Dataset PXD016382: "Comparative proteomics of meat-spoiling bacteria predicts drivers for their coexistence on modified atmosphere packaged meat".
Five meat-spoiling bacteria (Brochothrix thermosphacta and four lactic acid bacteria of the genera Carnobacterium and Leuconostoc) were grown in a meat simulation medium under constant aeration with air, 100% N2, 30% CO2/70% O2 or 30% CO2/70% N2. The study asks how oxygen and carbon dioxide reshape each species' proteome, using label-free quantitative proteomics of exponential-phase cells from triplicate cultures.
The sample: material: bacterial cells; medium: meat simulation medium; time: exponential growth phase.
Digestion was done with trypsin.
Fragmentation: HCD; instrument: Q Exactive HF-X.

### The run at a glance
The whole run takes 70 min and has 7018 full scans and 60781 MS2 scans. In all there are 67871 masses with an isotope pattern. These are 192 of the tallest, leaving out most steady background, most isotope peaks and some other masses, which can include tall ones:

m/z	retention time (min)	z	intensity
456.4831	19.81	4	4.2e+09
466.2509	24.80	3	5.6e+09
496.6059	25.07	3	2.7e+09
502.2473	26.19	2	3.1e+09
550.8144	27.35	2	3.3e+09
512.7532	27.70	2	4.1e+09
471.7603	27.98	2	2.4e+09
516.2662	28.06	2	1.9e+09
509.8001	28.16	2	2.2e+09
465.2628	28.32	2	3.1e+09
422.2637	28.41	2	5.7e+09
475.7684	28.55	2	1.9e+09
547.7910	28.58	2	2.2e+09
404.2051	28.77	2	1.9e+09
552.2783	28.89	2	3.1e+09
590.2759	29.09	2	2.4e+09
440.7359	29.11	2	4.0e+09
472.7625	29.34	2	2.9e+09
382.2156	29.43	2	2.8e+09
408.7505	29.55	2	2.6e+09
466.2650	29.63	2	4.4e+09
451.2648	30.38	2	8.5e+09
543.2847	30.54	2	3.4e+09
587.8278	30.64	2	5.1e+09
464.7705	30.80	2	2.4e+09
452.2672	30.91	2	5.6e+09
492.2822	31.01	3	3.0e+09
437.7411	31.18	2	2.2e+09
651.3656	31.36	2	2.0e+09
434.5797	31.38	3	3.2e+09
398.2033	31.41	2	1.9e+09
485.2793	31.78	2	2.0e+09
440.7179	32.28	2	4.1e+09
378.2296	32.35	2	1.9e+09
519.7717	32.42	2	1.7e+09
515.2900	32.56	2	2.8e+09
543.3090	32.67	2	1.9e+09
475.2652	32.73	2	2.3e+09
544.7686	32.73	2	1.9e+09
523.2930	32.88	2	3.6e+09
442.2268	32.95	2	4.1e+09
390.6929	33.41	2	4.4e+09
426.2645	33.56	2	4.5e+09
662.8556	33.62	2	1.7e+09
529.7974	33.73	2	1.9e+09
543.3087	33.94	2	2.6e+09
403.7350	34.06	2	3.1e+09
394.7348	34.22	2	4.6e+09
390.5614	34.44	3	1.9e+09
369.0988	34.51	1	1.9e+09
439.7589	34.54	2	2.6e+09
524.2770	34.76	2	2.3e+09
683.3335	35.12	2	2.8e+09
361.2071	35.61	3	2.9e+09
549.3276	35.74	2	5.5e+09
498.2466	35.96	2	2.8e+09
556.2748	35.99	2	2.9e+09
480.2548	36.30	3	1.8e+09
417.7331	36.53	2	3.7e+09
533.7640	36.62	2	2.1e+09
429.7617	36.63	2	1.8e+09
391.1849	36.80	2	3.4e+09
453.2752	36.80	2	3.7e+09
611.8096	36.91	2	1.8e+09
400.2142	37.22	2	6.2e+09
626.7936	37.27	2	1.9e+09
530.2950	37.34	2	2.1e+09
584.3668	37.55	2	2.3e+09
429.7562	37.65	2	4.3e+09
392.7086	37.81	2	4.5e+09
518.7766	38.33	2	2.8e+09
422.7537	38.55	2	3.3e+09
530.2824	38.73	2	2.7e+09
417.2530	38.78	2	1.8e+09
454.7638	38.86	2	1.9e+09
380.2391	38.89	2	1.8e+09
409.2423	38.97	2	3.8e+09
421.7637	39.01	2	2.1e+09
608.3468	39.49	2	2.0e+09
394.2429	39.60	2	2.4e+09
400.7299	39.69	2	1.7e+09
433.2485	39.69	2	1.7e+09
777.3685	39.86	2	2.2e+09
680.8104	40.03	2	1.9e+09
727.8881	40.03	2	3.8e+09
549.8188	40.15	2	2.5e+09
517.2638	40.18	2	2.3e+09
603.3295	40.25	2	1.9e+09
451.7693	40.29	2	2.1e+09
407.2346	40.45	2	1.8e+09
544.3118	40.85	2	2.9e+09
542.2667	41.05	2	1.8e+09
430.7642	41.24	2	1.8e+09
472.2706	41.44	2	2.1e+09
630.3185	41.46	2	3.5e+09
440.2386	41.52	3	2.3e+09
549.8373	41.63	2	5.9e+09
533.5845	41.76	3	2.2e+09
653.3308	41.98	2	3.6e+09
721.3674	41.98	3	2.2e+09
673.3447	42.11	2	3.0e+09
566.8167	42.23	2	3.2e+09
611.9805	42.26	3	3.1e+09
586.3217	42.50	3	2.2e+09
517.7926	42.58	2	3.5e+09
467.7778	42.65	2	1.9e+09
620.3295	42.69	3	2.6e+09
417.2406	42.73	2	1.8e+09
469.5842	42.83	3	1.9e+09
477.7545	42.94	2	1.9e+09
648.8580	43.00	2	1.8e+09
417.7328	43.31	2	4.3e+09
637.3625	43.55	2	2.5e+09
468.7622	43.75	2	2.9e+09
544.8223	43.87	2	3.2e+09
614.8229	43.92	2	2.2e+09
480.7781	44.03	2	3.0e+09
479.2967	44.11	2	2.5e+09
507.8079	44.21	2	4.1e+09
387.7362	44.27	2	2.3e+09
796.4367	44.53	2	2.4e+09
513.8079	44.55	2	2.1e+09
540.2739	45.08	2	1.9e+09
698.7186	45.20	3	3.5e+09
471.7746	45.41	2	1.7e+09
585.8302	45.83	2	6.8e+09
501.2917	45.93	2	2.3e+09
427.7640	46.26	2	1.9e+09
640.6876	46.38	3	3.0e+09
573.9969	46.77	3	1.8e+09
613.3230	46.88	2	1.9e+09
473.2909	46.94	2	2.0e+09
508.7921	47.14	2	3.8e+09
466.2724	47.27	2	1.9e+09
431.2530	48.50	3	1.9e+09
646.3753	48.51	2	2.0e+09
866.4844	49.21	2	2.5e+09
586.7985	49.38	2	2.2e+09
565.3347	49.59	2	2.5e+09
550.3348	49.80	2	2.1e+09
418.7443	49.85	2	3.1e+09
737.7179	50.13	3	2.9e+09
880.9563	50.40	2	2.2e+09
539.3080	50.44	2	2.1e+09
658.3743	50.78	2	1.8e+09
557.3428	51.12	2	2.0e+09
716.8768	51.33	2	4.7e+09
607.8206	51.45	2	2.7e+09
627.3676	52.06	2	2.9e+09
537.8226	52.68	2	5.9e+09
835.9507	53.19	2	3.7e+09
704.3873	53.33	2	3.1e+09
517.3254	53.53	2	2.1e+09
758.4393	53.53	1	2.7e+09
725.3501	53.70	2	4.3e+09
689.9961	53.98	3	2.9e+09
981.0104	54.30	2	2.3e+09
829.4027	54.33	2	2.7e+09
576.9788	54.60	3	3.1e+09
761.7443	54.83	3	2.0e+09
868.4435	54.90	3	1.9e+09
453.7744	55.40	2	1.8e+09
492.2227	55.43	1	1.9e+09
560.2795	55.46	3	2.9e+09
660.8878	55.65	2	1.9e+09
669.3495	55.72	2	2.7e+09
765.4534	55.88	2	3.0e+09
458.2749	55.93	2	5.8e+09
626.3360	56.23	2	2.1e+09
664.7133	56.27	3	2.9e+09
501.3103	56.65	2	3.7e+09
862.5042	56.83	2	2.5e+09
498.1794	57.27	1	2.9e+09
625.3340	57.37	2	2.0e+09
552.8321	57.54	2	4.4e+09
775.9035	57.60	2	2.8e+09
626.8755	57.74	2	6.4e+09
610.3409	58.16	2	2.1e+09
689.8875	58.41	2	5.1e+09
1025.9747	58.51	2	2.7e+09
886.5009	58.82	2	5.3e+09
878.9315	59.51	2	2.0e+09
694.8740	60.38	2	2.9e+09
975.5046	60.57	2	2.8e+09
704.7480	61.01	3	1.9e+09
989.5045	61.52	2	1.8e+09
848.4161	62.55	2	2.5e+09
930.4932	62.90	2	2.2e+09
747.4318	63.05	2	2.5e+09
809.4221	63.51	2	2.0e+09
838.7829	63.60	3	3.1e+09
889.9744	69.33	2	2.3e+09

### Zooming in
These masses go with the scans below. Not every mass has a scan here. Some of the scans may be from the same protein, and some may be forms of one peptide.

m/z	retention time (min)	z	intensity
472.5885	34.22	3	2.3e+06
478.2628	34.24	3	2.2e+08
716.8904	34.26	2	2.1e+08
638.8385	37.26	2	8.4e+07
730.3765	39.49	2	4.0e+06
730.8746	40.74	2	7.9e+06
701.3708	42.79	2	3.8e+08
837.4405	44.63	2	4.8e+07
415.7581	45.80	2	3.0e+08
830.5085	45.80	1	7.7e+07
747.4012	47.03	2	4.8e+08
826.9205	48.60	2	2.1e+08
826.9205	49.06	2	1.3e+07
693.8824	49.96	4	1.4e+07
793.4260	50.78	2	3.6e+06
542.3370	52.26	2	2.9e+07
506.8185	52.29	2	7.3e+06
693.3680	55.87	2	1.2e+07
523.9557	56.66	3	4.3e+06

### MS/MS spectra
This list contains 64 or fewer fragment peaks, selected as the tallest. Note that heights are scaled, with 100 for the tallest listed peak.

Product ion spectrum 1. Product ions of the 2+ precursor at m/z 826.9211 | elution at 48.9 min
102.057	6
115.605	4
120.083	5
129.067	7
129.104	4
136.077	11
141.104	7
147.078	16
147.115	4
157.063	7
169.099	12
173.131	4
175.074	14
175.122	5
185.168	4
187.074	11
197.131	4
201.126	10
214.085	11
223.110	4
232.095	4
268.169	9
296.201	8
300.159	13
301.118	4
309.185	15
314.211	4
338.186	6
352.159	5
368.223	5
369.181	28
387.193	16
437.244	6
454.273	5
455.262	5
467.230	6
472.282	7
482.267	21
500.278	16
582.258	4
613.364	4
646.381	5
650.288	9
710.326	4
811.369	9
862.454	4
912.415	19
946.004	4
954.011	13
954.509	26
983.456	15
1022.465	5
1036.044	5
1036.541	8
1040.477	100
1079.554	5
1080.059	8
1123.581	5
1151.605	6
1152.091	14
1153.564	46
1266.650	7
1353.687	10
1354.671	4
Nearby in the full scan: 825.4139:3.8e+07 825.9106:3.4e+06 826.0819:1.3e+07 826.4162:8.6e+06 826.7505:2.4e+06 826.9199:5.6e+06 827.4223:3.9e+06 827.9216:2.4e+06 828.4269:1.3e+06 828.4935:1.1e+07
Peak labels: 175.122 [y1], 338.186 [y2], 467.230 [y3], 582.258 [y4], 710.326 [y5], 811.369 [y6], 912.415 [y7], 983.456 [y8], 1040.477 [y9], 1153.564 [y10], 1266.650 [y11], 1353.687 [y12], 187.074 [b2], 300.159 [b3], 387.193 [b4], 500.278 [b5], 613.364 [b6], 1022.465 [y9-H2O], 369.181 [b4-H2O], 482.267 [b5-H2O], 472.282 [a5], 129.067 [internal GA], 173.131 [internal IS-CO], 201.126 [internal IS], 296.201 [internal ISL-H2O], 314.211 [internal ISL], 102.057 [imm. E], 136.077 [imm. Y]
Peptide: GEISLIGATTQDEYR
Chance of being right: 0.99
Protein: ATP-dependent Clp protease ATP-binding subunit (KII88_08540, A0AB35G192)

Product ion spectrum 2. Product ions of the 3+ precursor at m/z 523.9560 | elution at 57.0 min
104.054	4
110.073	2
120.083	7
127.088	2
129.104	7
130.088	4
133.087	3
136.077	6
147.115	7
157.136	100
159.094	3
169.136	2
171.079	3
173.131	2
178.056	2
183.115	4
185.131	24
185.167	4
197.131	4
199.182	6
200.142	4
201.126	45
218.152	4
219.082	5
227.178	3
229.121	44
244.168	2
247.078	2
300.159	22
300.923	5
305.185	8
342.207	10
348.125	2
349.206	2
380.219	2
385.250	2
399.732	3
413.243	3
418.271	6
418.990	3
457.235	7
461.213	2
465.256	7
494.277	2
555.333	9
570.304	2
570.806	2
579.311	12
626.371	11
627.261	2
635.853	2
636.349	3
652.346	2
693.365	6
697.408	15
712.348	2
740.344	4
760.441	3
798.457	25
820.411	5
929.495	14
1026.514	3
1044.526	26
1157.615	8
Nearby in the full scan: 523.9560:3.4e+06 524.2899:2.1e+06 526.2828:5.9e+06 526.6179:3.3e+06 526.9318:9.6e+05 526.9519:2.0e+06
Peak labels: 147.115 [y1], 218.152 [y2], 305.185 [y3], 418.271 [y4], 555.333 [y5], 626.371 [y6], 697.408 [y7], 349.206 [y7++], 798.457 [y8], 399.732 [y8++], 929.495 [y9], 465.256 [y9++], 1044.526 [y10], 1157.615 [y11], 579.311 [y11++], 635.853 [y12++], 693.365 [y13++], 185.131 [b2], 300.159 [b3], 413.243 [b4], 129.104 [y1-H2O], 130.088 [y1-NH3], 200.142 [y2-H2O], 201.126 [y2-NH3], 1026.514 [y10-H2O], 570.304 [y11-H2O++], 157.136 [a2], 385.250 [a4], 199.182 [internal LL-CO], 219.082 [internal DM-CO], 227.178 [internal LL], 229.121 [internal ID], 247.078 [internal DM], 342.207 [internal IDL], 348.125 [internal DMT], 457.235 [internal DLLD], 461.213 [internal LDMT], 104.054 [imm. M], 110.073 [imm. H], 570.806 [y11-H2O++ M+1], 636.349 [y12++ M+1]
Peptide: AIDLLDMTAAHLSAK
Chance of being right: 0.99
Protein: ATP-dependent Clp protease ATP-binding subunit (KII88_08540, A0AB35G192)

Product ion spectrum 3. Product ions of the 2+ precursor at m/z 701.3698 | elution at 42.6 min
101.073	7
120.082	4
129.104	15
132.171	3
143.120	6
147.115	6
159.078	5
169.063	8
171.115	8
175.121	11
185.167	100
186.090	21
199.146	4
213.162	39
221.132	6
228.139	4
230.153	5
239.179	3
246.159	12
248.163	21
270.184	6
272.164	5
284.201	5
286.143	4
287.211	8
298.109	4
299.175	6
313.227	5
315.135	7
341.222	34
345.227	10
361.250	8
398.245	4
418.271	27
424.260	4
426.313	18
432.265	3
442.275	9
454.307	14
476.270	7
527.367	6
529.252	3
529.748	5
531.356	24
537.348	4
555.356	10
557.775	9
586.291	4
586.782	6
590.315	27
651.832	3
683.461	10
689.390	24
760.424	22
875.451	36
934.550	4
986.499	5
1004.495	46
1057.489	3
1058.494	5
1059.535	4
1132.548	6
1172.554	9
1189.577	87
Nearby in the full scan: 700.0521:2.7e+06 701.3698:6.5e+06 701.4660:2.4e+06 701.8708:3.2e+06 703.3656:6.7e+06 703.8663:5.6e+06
Peak labels: 175.121 [y1], 246.159 [y2], 345.227 [y3], 476.270 [y4], 590.315 [y5], 689.390 [y6], 760.424 [y7], 875.451 [y8], 1004.495 [y9], 1132.548 [y10], 1189.577 [y11], 651.832 [y12++], 213.162 [b2], 270.184 [b3], 398.245 [b4], 557.775 [y10-H2O++], 1172.554 [y11-NH3], 586.291 [y11-H2O++], 586.782 [y11-NH3++], 185.167 [a2], 143.120 [internal IG-CO], 171.115 [internal IG], 186.090 [internal GQ], 286.143 [internal DAV], 299.175 [internal IGQ], 315.135 [internal GQE], 101.073 [imm. Q]
Peptide: VIGQEDAVNMVAR
Chance of being right: 0.99
Protein: ATP-dependent Clp protease ATP-binding subunit (KII88_08540, A0AB35G192)

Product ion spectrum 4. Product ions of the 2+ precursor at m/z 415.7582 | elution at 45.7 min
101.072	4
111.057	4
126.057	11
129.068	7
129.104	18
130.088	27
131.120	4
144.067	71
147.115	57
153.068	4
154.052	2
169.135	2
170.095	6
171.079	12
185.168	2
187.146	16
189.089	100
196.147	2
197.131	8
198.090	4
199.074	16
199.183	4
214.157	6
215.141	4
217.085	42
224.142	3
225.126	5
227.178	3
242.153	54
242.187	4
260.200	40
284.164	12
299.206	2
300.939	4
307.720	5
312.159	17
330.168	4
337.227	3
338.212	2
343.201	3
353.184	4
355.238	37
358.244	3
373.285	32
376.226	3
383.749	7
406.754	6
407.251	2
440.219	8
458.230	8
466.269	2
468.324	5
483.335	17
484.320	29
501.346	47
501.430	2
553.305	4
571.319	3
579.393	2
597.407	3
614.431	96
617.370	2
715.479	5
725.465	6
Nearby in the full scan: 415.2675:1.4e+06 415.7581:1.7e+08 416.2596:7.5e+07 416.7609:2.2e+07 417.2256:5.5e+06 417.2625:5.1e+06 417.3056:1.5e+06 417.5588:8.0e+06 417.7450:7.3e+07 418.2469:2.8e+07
Peak labels: 147.115 [y1], 260.200 [y2], 373.285 [y3], 501.346 [y4], 614.431 [y5], 307.720 [y5++], 715.479 [y6], 358.244 [y6++], 217.085 [b2], 330.168 [b3], 458.230 [b4], 571.319 [b5], 129.104 [y1-H2O], 130.088 [y1-NH3], 242.187 [y2-H2O], 483.335 [y4-H2O], 484.320 [y4-NH3], 597.407 [y5-NH3], 299.206 [y5-NH3++], 199.074 [b2-H2O], 312.159 [b3-H2O], 440.219 [b4-H2O], 553.305 [b5-H2O], 189.089 [a2], 406.754 [precursor-H2O++], 187.146 [internal TL-CO], 197.131 [internal TL-H2O], 199.183 [internal IL-CO], 214.157 [internal LQ-CO], 215.141 [internal TL], 227.178 [internal IL], 242.153 [internal LQ], 343.201 [internal TLQ], 355.238 [internal LQI], 468.324 [internal LQIL], 101.072 [imm. Q]
Peptide: DTLQILK
Chance of being right: 0.99
Protein: ATP-dependent Clp protease ATP-binding subunit (KII88_08540, A0AB35G192)

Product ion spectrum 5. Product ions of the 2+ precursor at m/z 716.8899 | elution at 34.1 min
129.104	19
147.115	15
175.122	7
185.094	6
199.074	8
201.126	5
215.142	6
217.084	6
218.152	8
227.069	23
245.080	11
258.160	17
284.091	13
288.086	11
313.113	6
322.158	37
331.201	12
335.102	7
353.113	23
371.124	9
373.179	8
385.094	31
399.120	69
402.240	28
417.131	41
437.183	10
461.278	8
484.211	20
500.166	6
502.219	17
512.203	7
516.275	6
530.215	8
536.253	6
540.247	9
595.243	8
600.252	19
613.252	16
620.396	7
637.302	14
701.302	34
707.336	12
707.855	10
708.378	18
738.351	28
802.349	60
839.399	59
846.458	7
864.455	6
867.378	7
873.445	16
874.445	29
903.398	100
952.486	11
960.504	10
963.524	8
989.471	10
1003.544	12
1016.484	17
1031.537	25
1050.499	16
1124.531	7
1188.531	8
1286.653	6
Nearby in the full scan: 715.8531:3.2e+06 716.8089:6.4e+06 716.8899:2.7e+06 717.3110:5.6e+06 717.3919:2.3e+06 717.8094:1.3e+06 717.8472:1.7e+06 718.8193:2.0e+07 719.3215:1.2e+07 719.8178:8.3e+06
Peak labels: 147.115 [y1], 218.152 [y2], 402.240 [y4], 846.458 [b7], 960.504 [b8], 1031.537 [b9], 516.275 [b9++], 1286.653 [b12], 129.104 [y1-H2O], 201.126 [y2-NH3], 1003.544 [a9], 708.378 [precursor-NH3++]
Peptide: RFNEVTVNAPSAK
Chance of being right: 0.90
Protein: ATP-dependent Clp protease ATP-binding subunit (KII88_08540, A0AB35G192)
Looks chimeric with: EDGDITTTYDM(ox)R (2+, m/z 716.81): 175.122 [y1], 245.080 [b2], 322.158 [y2], 417.131 [b4], 530.215 [b5], 600.252 [y4], 701.302 [y5], 802.349 [y6], 903.398 [y7], 1016.484 [y8], 1188.531 [y10]

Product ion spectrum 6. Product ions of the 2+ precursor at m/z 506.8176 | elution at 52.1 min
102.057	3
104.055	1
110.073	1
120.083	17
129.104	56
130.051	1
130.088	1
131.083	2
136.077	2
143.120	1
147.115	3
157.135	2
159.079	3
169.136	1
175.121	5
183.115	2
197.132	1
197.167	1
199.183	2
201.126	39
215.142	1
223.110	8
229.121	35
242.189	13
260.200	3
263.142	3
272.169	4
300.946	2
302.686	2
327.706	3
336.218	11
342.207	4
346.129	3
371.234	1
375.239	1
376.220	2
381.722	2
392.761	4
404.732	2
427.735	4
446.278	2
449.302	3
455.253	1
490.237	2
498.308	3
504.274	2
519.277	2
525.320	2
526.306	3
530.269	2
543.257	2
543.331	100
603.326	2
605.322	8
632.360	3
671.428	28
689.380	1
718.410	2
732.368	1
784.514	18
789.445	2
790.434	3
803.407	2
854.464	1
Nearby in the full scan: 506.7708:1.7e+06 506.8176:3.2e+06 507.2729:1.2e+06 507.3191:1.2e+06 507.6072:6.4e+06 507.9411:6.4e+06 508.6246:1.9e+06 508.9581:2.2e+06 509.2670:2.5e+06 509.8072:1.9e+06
Peak labels: 175.121 [y1], 375.239 [y3], 446.278 [y4], 543.331 [y5], 272.169 [y5++], 671.428 [y6], 336.218 [y6++], 784.514 [y7], 392.761 [y7++], 449.302 [y8++], 229.121 [b2], 342.207 [b3], 525.320 [y5-H2O], 526.306 [y5-NH3], 327.706 [y6-NH3++], 201.126 [a2], 498.308 [precursor-NH3++], 242.189 [internal IK]
Peptide: DIIKPALSR
Chance of being right: 0.99
Protein: ATP-dependent Clp protease ATP-binding subunit (KII88_08540, A0AB35G192)

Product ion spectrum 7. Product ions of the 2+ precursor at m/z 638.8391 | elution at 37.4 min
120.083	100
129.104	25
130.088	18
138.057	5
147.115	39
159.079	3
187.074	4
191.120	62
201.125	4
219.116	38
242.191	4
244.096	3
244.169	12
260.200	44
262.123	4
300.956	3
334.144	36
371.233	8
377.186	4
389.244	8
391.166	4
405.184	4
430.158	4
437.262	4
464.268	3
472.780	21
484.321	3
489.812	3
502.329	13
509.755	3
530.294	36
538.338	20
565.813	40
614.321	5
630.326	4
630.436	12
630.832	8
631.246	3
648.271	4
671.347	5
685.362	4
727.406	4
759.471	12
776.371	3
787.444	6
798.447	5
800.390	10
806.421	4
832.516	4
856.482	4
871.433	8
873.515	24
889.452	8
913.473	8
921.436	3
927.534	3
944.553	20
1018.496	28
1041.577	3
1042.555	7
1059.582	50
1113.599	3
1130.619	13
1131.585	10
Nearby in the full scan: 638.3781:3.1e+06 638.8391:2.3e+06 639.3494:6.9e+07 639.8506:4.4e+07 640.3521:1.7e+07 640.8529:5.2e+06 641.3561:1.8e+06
Peak labels: none made
Peptide: no reliable match

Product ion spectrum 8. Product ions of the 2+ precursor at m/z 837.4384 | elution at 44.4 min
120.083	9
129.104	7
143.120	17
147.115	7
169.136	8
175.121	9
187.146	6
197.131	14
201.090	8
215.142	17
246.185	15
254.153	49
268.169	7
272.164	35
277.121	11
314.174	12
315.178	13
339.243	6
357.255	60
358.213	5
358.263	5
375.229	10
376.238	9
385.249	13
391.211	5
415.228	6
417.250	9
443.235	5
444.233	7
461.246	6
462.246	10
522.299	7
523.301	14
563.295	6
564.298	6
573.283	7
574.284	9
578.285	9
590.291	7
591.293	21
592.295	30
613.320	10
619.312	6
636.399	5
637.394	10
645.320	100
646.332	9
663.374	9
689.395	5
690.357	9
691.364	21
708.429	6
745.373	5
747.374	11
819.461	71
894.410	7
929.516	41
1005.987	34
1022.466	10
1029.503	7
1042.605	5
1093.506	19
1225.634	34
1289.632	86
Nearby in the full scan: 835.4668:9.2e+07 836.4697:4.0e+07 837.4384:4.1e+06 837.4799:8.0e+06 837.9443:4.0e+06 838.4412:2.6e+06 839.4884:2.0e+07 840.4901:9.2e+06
Peak labels: 175.121 [y1], 417.250 [y3], 619.312 [y5], 690.357 [y6], 747.374 [y7], 894.410 [y8], 1022.466 [y9], 1093.506 [y10], 1289.632 [y12], 645.320 [y12++], 215.142 [b2], 272.164 [b3], 385.249 [b4], 1029.503 [y10-CH4SO], 1225.634 [y12-CH4SO], 613.320 [y12-CH4SO++], 197.131 [b2-H2O], 254.153 [b3-H2O], 187.146 [a2], 357.255 [a4], 268.169 [internal GIP]
Peptide: LTGIPVAQM(ox)GASDIER
Chance of being right: 0.99
Protein: ATP-dependent Clp protease ATP-binding subunit (KII88_08540, A0AB35G192)

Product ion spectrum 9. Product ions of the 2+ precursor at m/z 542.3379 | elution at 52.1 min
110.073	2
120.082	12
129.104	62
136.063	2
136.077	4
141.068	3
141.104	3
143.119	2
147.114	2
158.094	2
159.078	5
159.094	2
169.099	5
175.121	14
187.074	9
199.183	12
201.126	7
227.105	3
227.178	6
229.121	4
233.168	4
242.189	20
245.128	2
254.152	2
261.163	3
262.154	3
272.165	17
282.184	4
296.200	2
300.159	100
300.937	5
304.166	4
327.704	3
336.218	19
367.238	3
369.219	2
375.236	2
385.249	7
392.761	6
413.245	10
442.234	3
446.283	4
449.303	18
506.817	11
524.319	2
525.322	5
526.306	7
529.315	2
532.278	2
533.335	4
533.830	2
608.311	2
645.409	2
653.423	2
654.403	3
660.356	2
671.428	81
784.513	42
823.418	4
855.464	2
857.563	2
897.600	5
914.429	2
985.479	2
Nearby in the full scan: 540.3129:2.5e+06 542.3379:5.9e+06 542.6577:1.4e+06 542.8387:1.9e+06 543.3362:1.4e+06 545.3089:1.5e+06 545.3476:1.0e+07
Against scan 6, this peptide measures about 71.04 Da heavier. The two peak together, so the shorter may have broken off the longer in the ion source. Recurring here: that scan's y1, y3, y6, y6++, y7, y7++ and y8++. Moved by the same mass: that scan's b2 to 300.159 (b3 here), b3 to 413.245 (b4 here).
Peak labels: 175.121 [y1], 262.154 [y2], 375.236 [y3], 671.428 [y6], 336.218 [y6++], 784.513 [y7], 392.761 [y7++], 897.600 [y8], 449.303 [y8++], 506.817 [y9++], 187.074 [b2], 300.159 [b3], 413.245 [b4], 158.094 [y1-NH3], 245.128 [y2-NH3], 525.322 [y5-H2O], 526.306 [y5-NH3], 653.423 [y6-H2O], 654.403 [y6-NH3], 327.704 [y6-NH3++], 524.319 [b5-NH3], 159.078 [a2], 385.249 [a4], 533.335 [precursor-H2O++], 141.104 [internal PA-CO], 169.099 [internal PA], 199.183 [internal II-CO], 201.126 [internal LS], 227.178 [internal II], 229.121 [internal DI], 242.189 [internal IK], 254.152 [internal ALS-H2O], 272.165 [internal ALS], 282.184 [internal PAL], 369.219 [internal PALS]
Peptide: ADIIKPALSR
Chance of being right: 0.99
Protein: ATP-dependent Clp protease ATP-binding subunit (KII88_08540, A0AB35G192)

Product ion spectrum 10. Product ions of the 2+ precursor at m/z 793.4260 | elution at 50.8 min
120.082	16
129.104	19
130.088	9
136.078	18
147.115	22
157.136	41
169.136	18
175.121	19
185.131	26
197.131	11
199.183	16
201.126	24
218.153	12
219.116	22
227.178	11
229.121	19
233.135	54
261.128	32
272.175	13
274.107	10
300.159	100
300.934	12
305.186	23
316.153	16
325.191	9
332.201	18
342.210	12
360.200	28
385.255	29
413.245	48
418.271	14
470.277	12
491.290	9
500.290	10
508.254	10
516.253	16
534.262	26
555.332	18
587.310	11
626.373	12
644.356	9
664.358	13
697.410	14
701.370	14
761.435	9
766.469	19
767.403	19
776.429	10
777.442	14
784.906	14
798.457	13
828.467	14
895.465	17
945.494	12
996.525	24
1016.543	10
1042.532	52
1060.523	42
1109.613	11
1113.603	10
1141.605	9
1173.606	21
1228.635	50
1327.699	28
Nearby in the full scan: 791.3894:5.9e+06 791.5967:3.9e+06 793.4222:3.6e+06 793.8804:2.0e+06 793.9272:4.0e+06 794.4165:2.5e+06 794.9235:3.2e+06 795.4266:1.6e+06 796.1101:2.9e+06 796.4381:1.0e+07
Compared with scan 2, this peptide measures about 15.99 Da heavier. Recurring here: that scan's y1, y2, y3, y4, y5, y6, y7 and y8. Moved by the same mass, divided by the ion's charge: scan 2's y9 to 945.494, y10 to 1060.523, y11 to 1173.606, y11++ to 587.310, y13++ to 701.370.
Peak labels: 147.115 [y1], 218.153 [y2], 305.186 [y3], 418.271 [y4], 555.332 [y5], 626.373 [y6], 697.410 [y7], 798.457 [y8], 945.494 [y9], 1060.523 [y10], 1173.606 [y11], 587.310 [y11++], 701.370 [y13++], 185.131 [b2], 300.159 [b3], 413.245 [b4], 129.104 [y1-H2O], 130.088 [y1-NH3], 201.126 [y2-NH3], 996.525 [y10-CH4SO], 1109.613 [y11-CH4SO], 157.136 [a2], 784.906 [precursor-NH3++]
Peptide: AIDLLDM(ox)TAAHLSAK
Chance of being right: 0.99
Protein: ATP-dependent Clp protease ATP-binding subunit (KII88_08540, A0AB35G192)

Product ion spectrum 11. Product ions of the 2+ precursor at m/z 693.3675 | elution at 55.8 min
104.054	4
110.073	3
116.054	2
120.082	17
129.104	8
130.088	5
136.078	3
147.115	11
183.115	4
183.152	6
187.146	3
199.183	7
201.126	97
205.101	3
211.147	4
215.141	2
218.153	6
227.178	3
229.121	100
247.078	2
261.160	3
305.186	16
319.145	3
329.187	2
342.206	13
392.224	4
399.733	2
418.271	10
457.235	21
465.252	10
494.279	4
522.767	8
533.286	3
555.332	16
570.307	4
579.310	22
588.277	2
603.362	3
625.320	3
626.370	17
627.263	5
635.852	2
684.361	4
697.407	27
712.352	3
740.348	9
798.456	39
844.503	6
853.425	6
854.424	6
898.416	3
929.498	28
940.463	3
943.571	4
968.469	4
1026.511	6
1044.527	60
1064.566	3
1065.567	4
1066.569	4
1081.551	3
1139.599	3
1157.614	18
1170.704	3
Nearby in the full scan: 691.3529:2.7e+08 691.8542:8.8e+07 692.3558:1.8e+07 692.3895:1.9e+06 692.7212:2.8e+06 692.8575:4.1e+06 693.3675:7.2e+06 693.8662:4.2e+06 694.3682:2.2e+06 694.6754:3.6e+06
Relative to scan 2, this peptide measures about 184.13 Da lighter. Recurring here: scan 2's y8, y8++, y9, y9++, y10, y11, y11++ and y12++. Shifted by that mass: that scan's b4 to 229.121 (b2 here).
Peak labels: 147.115 [y1], 218.153 [y2], 305.186 [y3], 418.271 [y4], 555.332 [y5], 626.370 [y6], 697.407 [y7], 798.456 [y8], 399.733 [y8++], 929.498 [y9], 465.252 [y9++], 1044.527 [y10], 522.767 [y10++], 1157.614 [y11], 579.310 [y11++], 635.852 [y12++], 229.121 [b2], 342.206 [b3], 457.235 [b4], 588.277 [b5], 968.469 [b9], 1081.551 [b10], 129.104 [y1-H2O], 130.088 [y1-NH3], 1026.511 [y10-H2O], 1139.599 [y11-H2O], 570.307 [y11-H2O++], 201.126 [a2], 940.463 [a9], 684.361 [precursor-H2O++], 199.183 [internal LL-CO], 227.178 [internal LL], 247.078 [internal DM], 104.054 [imm. M], 110.073 [imm. H]
Peptide: DLLDMTAAHLSAK
Chance of being right: 0.99
Protein: ATP-dependent Clp protease ATP-binding subunit (KII88_08540, A0AB35G192)

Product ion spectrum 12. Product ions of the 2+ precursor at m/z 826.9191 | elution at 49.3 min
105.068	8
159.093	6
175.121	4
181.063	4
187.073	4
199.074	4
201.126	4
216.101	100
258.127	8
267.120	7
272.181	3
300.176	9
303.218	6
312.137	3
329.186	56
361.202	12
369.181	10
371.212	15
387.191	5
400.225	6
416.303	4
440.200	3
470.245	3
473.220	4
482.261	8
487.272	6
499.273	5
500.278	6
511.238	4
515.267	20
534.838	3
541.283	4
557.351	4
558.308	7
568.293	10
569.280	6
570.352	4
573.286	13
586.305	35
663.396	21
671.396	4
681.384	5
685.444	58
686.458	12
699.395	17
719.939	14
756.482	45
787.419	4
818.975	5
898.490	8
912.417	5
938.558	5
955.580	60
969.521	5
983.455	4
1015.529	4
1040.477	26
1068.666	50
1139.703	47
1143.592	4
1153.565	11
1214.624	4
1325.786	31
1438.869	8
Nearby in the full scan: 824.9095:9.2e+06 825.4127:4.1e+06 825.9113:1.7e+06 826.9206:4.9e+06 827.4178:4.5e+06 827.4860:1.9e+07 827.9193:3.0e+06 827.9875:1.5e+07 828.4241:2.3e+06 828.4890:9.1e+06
Same precursor as scan 1 and at about the same time. Shared peaks include scan 1's b2, b4, b5, y1, y7, y8, y9 and y10.
Peak labels: 175.121 [y1], 912.417 [y7], 983.455 [y8], 1040.477 [y9], 1153.565 [y10], 187.073 [b2], 387.191 [b4], 500.278 [b5], 369.181 [b4-H2O]
Peptide: GEISLIGATTQDEYR
Chance of being right: 0.90
Protein: ATP-dependent Clp protease ATP-binding subunit (KII88_08540, A0AB35G192)
Looks chimeric with: SQIWALQAAPTALRK (2+, m/z 827.49): 216.101 [b2], 303.218 [y2], 329.186 [b3], 416.303 [y3], 515.267 [b4], 586.305 [b5], 685.444 [y6], 699.395 [b6], 756.482 [y7], 898.490 [b8], 955.580 [y9], 969.521 [b9], 1068.666 [y10], 1139.703 [y11], 1325.786 [y12], 1438.869 [y13]

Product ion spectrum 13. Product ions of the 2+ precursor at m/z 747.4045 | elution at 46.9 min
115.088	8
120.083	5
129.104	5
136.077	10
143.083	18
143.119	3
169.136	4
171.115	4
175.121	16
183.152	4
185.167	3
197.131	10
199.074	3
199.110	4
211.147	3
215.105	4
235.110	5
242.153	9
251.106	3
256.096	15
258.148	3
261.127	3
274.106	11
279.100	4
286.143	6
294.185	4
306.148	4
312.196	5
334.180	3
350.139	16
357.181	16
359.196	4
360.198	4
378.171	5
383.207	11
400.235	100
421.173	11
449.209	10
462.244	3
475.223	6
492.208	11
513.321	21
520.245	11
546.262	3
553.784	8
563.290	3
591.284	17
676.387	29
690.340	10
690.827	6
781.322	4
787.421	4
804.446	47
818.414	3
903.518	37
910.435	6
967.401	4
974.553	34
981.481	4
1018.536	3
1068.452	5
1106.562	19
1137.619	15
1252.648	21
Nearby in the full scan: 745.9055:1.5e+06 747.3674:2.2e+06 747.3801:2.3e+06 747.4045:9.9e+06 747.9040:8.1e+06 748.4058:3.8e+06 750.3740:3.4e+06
Peak labels: 175.121 [y1], 400.235 [y3], 513.321 [y4], 676.387 [y5], 804.446 [y6], 903.518 [y7], 974.553 [y8], 1137.619 [y9], 1252.648 [y10], 143.083 [b2], 242.153 [b3], 357.181 [b4], 520.245 [b5], 591.284 [b6], 818.414 [b8], 981.481 [b9], 383.207 [y3-NH3], 787.421 [y6-NH3], 115.088 [a2], 563.290 [a6], 143.119 [internal AV-CO], 171.115 [internal AV], 215.105 [internal VD], 235.110 [internal YA], 251.106 [internal DY-CO], 279.100 [internal DY], 286.143 [internal AVD], 334.180 [internal YAV], 350.139 [internal DYA], 378.171 [internal VDY], 449.209 [internal AVDY], 462.244 [internal YAVQ], 136.077 [imm. Y]
Peptide: AAVDYAVQYIPQR
Chance of being right: 0.99
Protein: ATP-dependent Clp protease ATP-binding subunit (KII88_08540, A0AB35G192)
Looks chimeric with: IPTLTWQESM(ox)DR (2+, m/z 746.87): 211.147 [b2], 312.196 [b3], 781.322 [y6], 967.401 [y7], 1068.452 [y8]

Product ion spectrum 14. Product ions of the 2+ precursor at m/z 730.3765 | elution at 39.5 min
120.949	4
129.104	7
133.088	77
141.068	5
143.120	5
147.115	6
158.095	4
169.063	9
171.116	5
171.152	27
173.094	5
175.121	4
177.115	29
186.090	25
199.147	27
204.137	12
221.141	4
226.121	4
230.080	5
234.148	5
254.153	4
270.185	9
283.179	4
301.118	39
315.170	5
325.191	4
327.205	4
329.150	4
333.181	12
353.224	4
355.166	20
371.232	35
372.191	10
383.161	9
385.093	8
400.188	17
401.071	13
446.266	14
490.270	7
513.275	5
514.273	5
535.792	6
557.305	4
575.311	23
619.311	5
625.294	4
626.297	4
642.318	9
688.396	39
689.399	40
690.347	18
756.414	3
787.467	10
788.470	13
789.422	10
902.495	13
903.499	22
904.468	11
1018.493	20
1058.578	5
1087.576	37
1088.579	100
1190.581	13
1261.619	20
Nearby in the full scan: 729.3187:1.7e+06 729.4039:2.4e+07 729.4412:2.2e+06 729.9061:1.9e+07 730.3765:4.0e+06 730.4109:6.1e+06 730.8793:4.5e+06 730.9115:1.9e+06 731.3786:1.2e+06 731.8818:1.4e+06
Peak labels: 175.121 [y1], 490.270 [y4], 619.311 [y5], 690.347 [y6], 789.422 [y7], 1018.493 [y9], 1190.581 [y11], 1261.619 [y12], 199.147 [b2], 270.185 [b3], 371.232 [b4], 158.095 [y1-NH3], 353.224 [b4-H2O], 171.152 [a2], 301.118 [internal AND], 329.150 [internal NDV], 400.188 [internal ANDV]
Peptide: VVATANDVAESVER
Chance of being right: 0.90
Protein: ATP-dependent Clp protease ATP-binding subunit (KII88_08540, A0AB35G192)

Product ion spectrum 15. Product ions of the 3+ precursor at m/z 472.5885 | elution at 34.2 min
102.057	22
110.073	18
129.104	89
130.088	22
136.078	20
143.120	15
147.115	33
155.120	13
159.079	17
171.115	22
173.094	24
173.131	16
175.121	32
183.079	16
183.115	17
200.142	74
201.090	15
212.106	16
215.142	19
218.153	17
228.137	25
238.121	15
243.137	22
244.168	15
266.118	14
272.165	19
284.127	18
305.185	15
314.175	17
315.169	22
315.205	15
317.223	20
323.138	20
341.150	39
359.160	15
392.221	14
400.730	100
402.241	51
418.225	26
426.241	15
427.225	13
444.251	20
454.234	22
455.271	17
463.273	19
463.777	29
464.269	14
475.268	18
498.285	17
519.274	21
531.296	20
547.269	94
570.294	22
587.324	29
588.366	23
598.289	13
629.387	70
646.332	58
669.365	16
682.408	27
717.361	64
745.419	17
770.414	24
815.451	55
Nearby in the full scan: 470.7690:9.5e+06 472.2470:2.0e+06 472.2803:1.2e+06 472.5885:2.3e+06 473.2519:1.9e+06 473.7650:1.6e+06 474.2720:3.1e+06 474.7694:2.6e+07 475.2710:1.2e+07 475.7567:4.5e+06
Against scan 5, this peptide measures about 17.02 Da lighter. Shared peaks include scan 5's y1, y2 and y4.
Peak labels: 147.115 [y1], 218.153 [y2], 305.185 [y3], 402.241 [y4], 570.294 [y6], 669.365 [y7], 770.414 [y8], 418.225 [b3], 547.269 [b4], 129.104 [y1-H2O], 130.088 [y1-NH3], 200.142 [y2-H2O], 455.271 [y5-H2O], 228.137 [y5-H2O++], 426.241 [y9-H2O++], 519.274 [a4], 266.118 [internal N(-nh3)AP], 102.057 [imm. E]
Peptide: RFNEVTVN(-nh3)APSAK
Chance of being right: 0.60
Competing matches: something unlisted [0.40]
Protein: ATP-dependent Clp protease ATP-binding subunit (KII88_08540, A0AB35G192), if the peptide is right

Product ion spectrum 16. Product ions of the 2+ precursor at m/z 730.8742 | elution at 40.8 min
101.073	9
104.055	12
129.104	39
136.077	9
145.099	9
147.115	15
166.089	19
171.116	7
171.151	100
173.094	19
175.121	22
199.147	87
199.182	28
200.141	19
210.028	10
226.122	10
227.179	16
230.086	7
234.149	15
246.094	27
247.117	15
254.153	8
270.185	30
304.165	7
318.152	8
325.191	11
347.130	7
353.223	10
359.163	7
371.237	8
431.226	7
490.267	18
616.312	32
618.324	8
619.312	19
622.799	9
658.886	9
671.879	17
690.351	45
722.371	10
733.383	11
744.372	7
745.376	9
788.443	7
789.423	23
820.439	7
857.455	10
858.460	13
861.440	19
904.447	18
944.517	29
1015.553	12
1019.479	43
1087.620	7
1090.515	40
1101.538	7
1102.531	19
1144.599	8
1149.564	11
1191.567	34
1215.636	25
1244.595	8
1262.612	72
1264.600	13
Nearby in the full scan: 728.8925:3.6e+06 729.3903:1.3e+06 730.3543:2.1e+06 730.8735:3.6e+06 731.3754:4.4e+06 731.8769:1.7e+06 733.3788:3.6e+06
Relative to scan 14, this peptide measures about 1.00 Da heavier. Recurring here: that scan's b2, b3, b4, y1, y4, y5, y6 and y7. Shifted by that mass: scan 14's y9 to 1019.479, y11 to 1191.567, y12 to 1262.612.
Peak labels: 175.121 [y1], 304.165 [y2], 490.267 [y4], 619.312 [y5], 690.351 [y6], 789.423 [y7], 904.447 [y8], 1019.479 [y9], 1090.515 [y10], 1191.567 [y11], 1262.612 [y12], 199.147 [b2], 270.185 [b3], 371.237 [b4], 1244.595 [y12-H2O], 622.799 [y12-H2O++], 353.223 [b4-H2O], 171.151 [a2], 145.099 [internal AT-CO], 171.116 [internal VA], 173.094 [internal AT], 359.163 [internal ATAN(deam)]
Peptide: VVATAN(deam)DVAESVER
Chance of being right: 0.99
Protein: ATP-dependent Clp protease ATP-binding subunit (KII88_08540, A0AB35G192)

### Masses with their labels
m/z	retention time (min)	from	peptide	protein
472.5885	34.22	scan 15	RFNEVTVN(-nh3)APSAK (uncertain)	ATP-dependent Clp protease ATP-binding subunit (A0AB35G192), if the peptide is right
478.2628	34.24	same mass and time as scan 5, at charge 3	RFNEVTVNAPSAK	ATP-dependent Clp protease ATP-binding subunit (A0AB35G192)
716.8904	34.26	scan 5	RFNEVTVNAPSAK	ATP-dependent Clp protease ATP-binding subunit (A0AB35G192)
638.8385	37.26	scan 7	unknown	-
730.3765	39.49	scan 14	VVATANDVAESVER	ATP-dependent Clp protease ATP-binding subunit (A0AB35G192)
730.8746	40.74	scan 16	VVATAN(deam)DVAESVER	ATP-dependent Clp protease ATP-binding subunit (A0AB35G192)
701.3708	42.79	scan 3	VIGQEDAVNMVAR	ATP-dependent Clp protease ATP-binding subunit (A0AB35G192)
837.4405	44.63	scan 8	LTGIPVAQM(ox)GASDIER	ATP-dependent Clp protease ATP-binding subunit (A0AB35G192)
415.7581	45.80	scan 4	DTLQILK	ATP-dependent Clp protease ATP-binding subunit (A0AB35G192)
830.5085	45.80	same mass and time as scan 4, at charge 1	DTLQILK	ATP-dependent Clp protease ATP-binding subunit (A0AB35G192)
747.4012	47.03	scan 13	AAVDYAVQYIPQR	ATP-dependent Clp protease ATP-binding subunit (A0AB35G192)
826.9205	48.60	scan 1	GEISLIGATTQDEYR	ATP-dependent Clp protease ATP-binding subunit (A0AB35G192)
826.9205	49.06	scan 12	GEISLIGATTQDEYR	ATP-dependent Clp protease ATP-binding subunit (A0AB35G192)
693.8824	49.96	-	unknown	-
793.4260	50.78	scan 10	AIDLLDM(ox)TAAHLSAK	ATP-dependent Clp protease ATP-binding subunit (A0AB35G192)
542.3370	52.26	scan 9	ADIIKPALSR	ATP-dependent Clp protease ATP-binding subunit (A0AB35G192)
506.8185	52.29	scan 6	DIIKPALSR	ATP-dependent Clp protease ATP-binding subunit (A0AB35G192)
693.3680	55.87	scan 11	DLLDMTAAHLSAK	ATP-dependent Clp protease ATP-binding subunit (A0AB35G192)
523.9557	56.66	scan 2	AIDLLDMTAAHLSAK	ATP-dependent Clp protease ATP-binding subunit (A0AB35G192)

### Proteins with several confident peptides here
- Scans 1, 2, 3, 4, 5, 6, 8, 9, 10, 11, 12, 13, 14 and 16: 11 peptides of ATP-dependent Clp protease ATP-binding subunit (KII88_08540, A0AB35G192). These scans cover residues 224-248, 260-279, 300-312, 318-332, 387-416 and 428-440 of its 707 residues. Scan 15 may belong here too.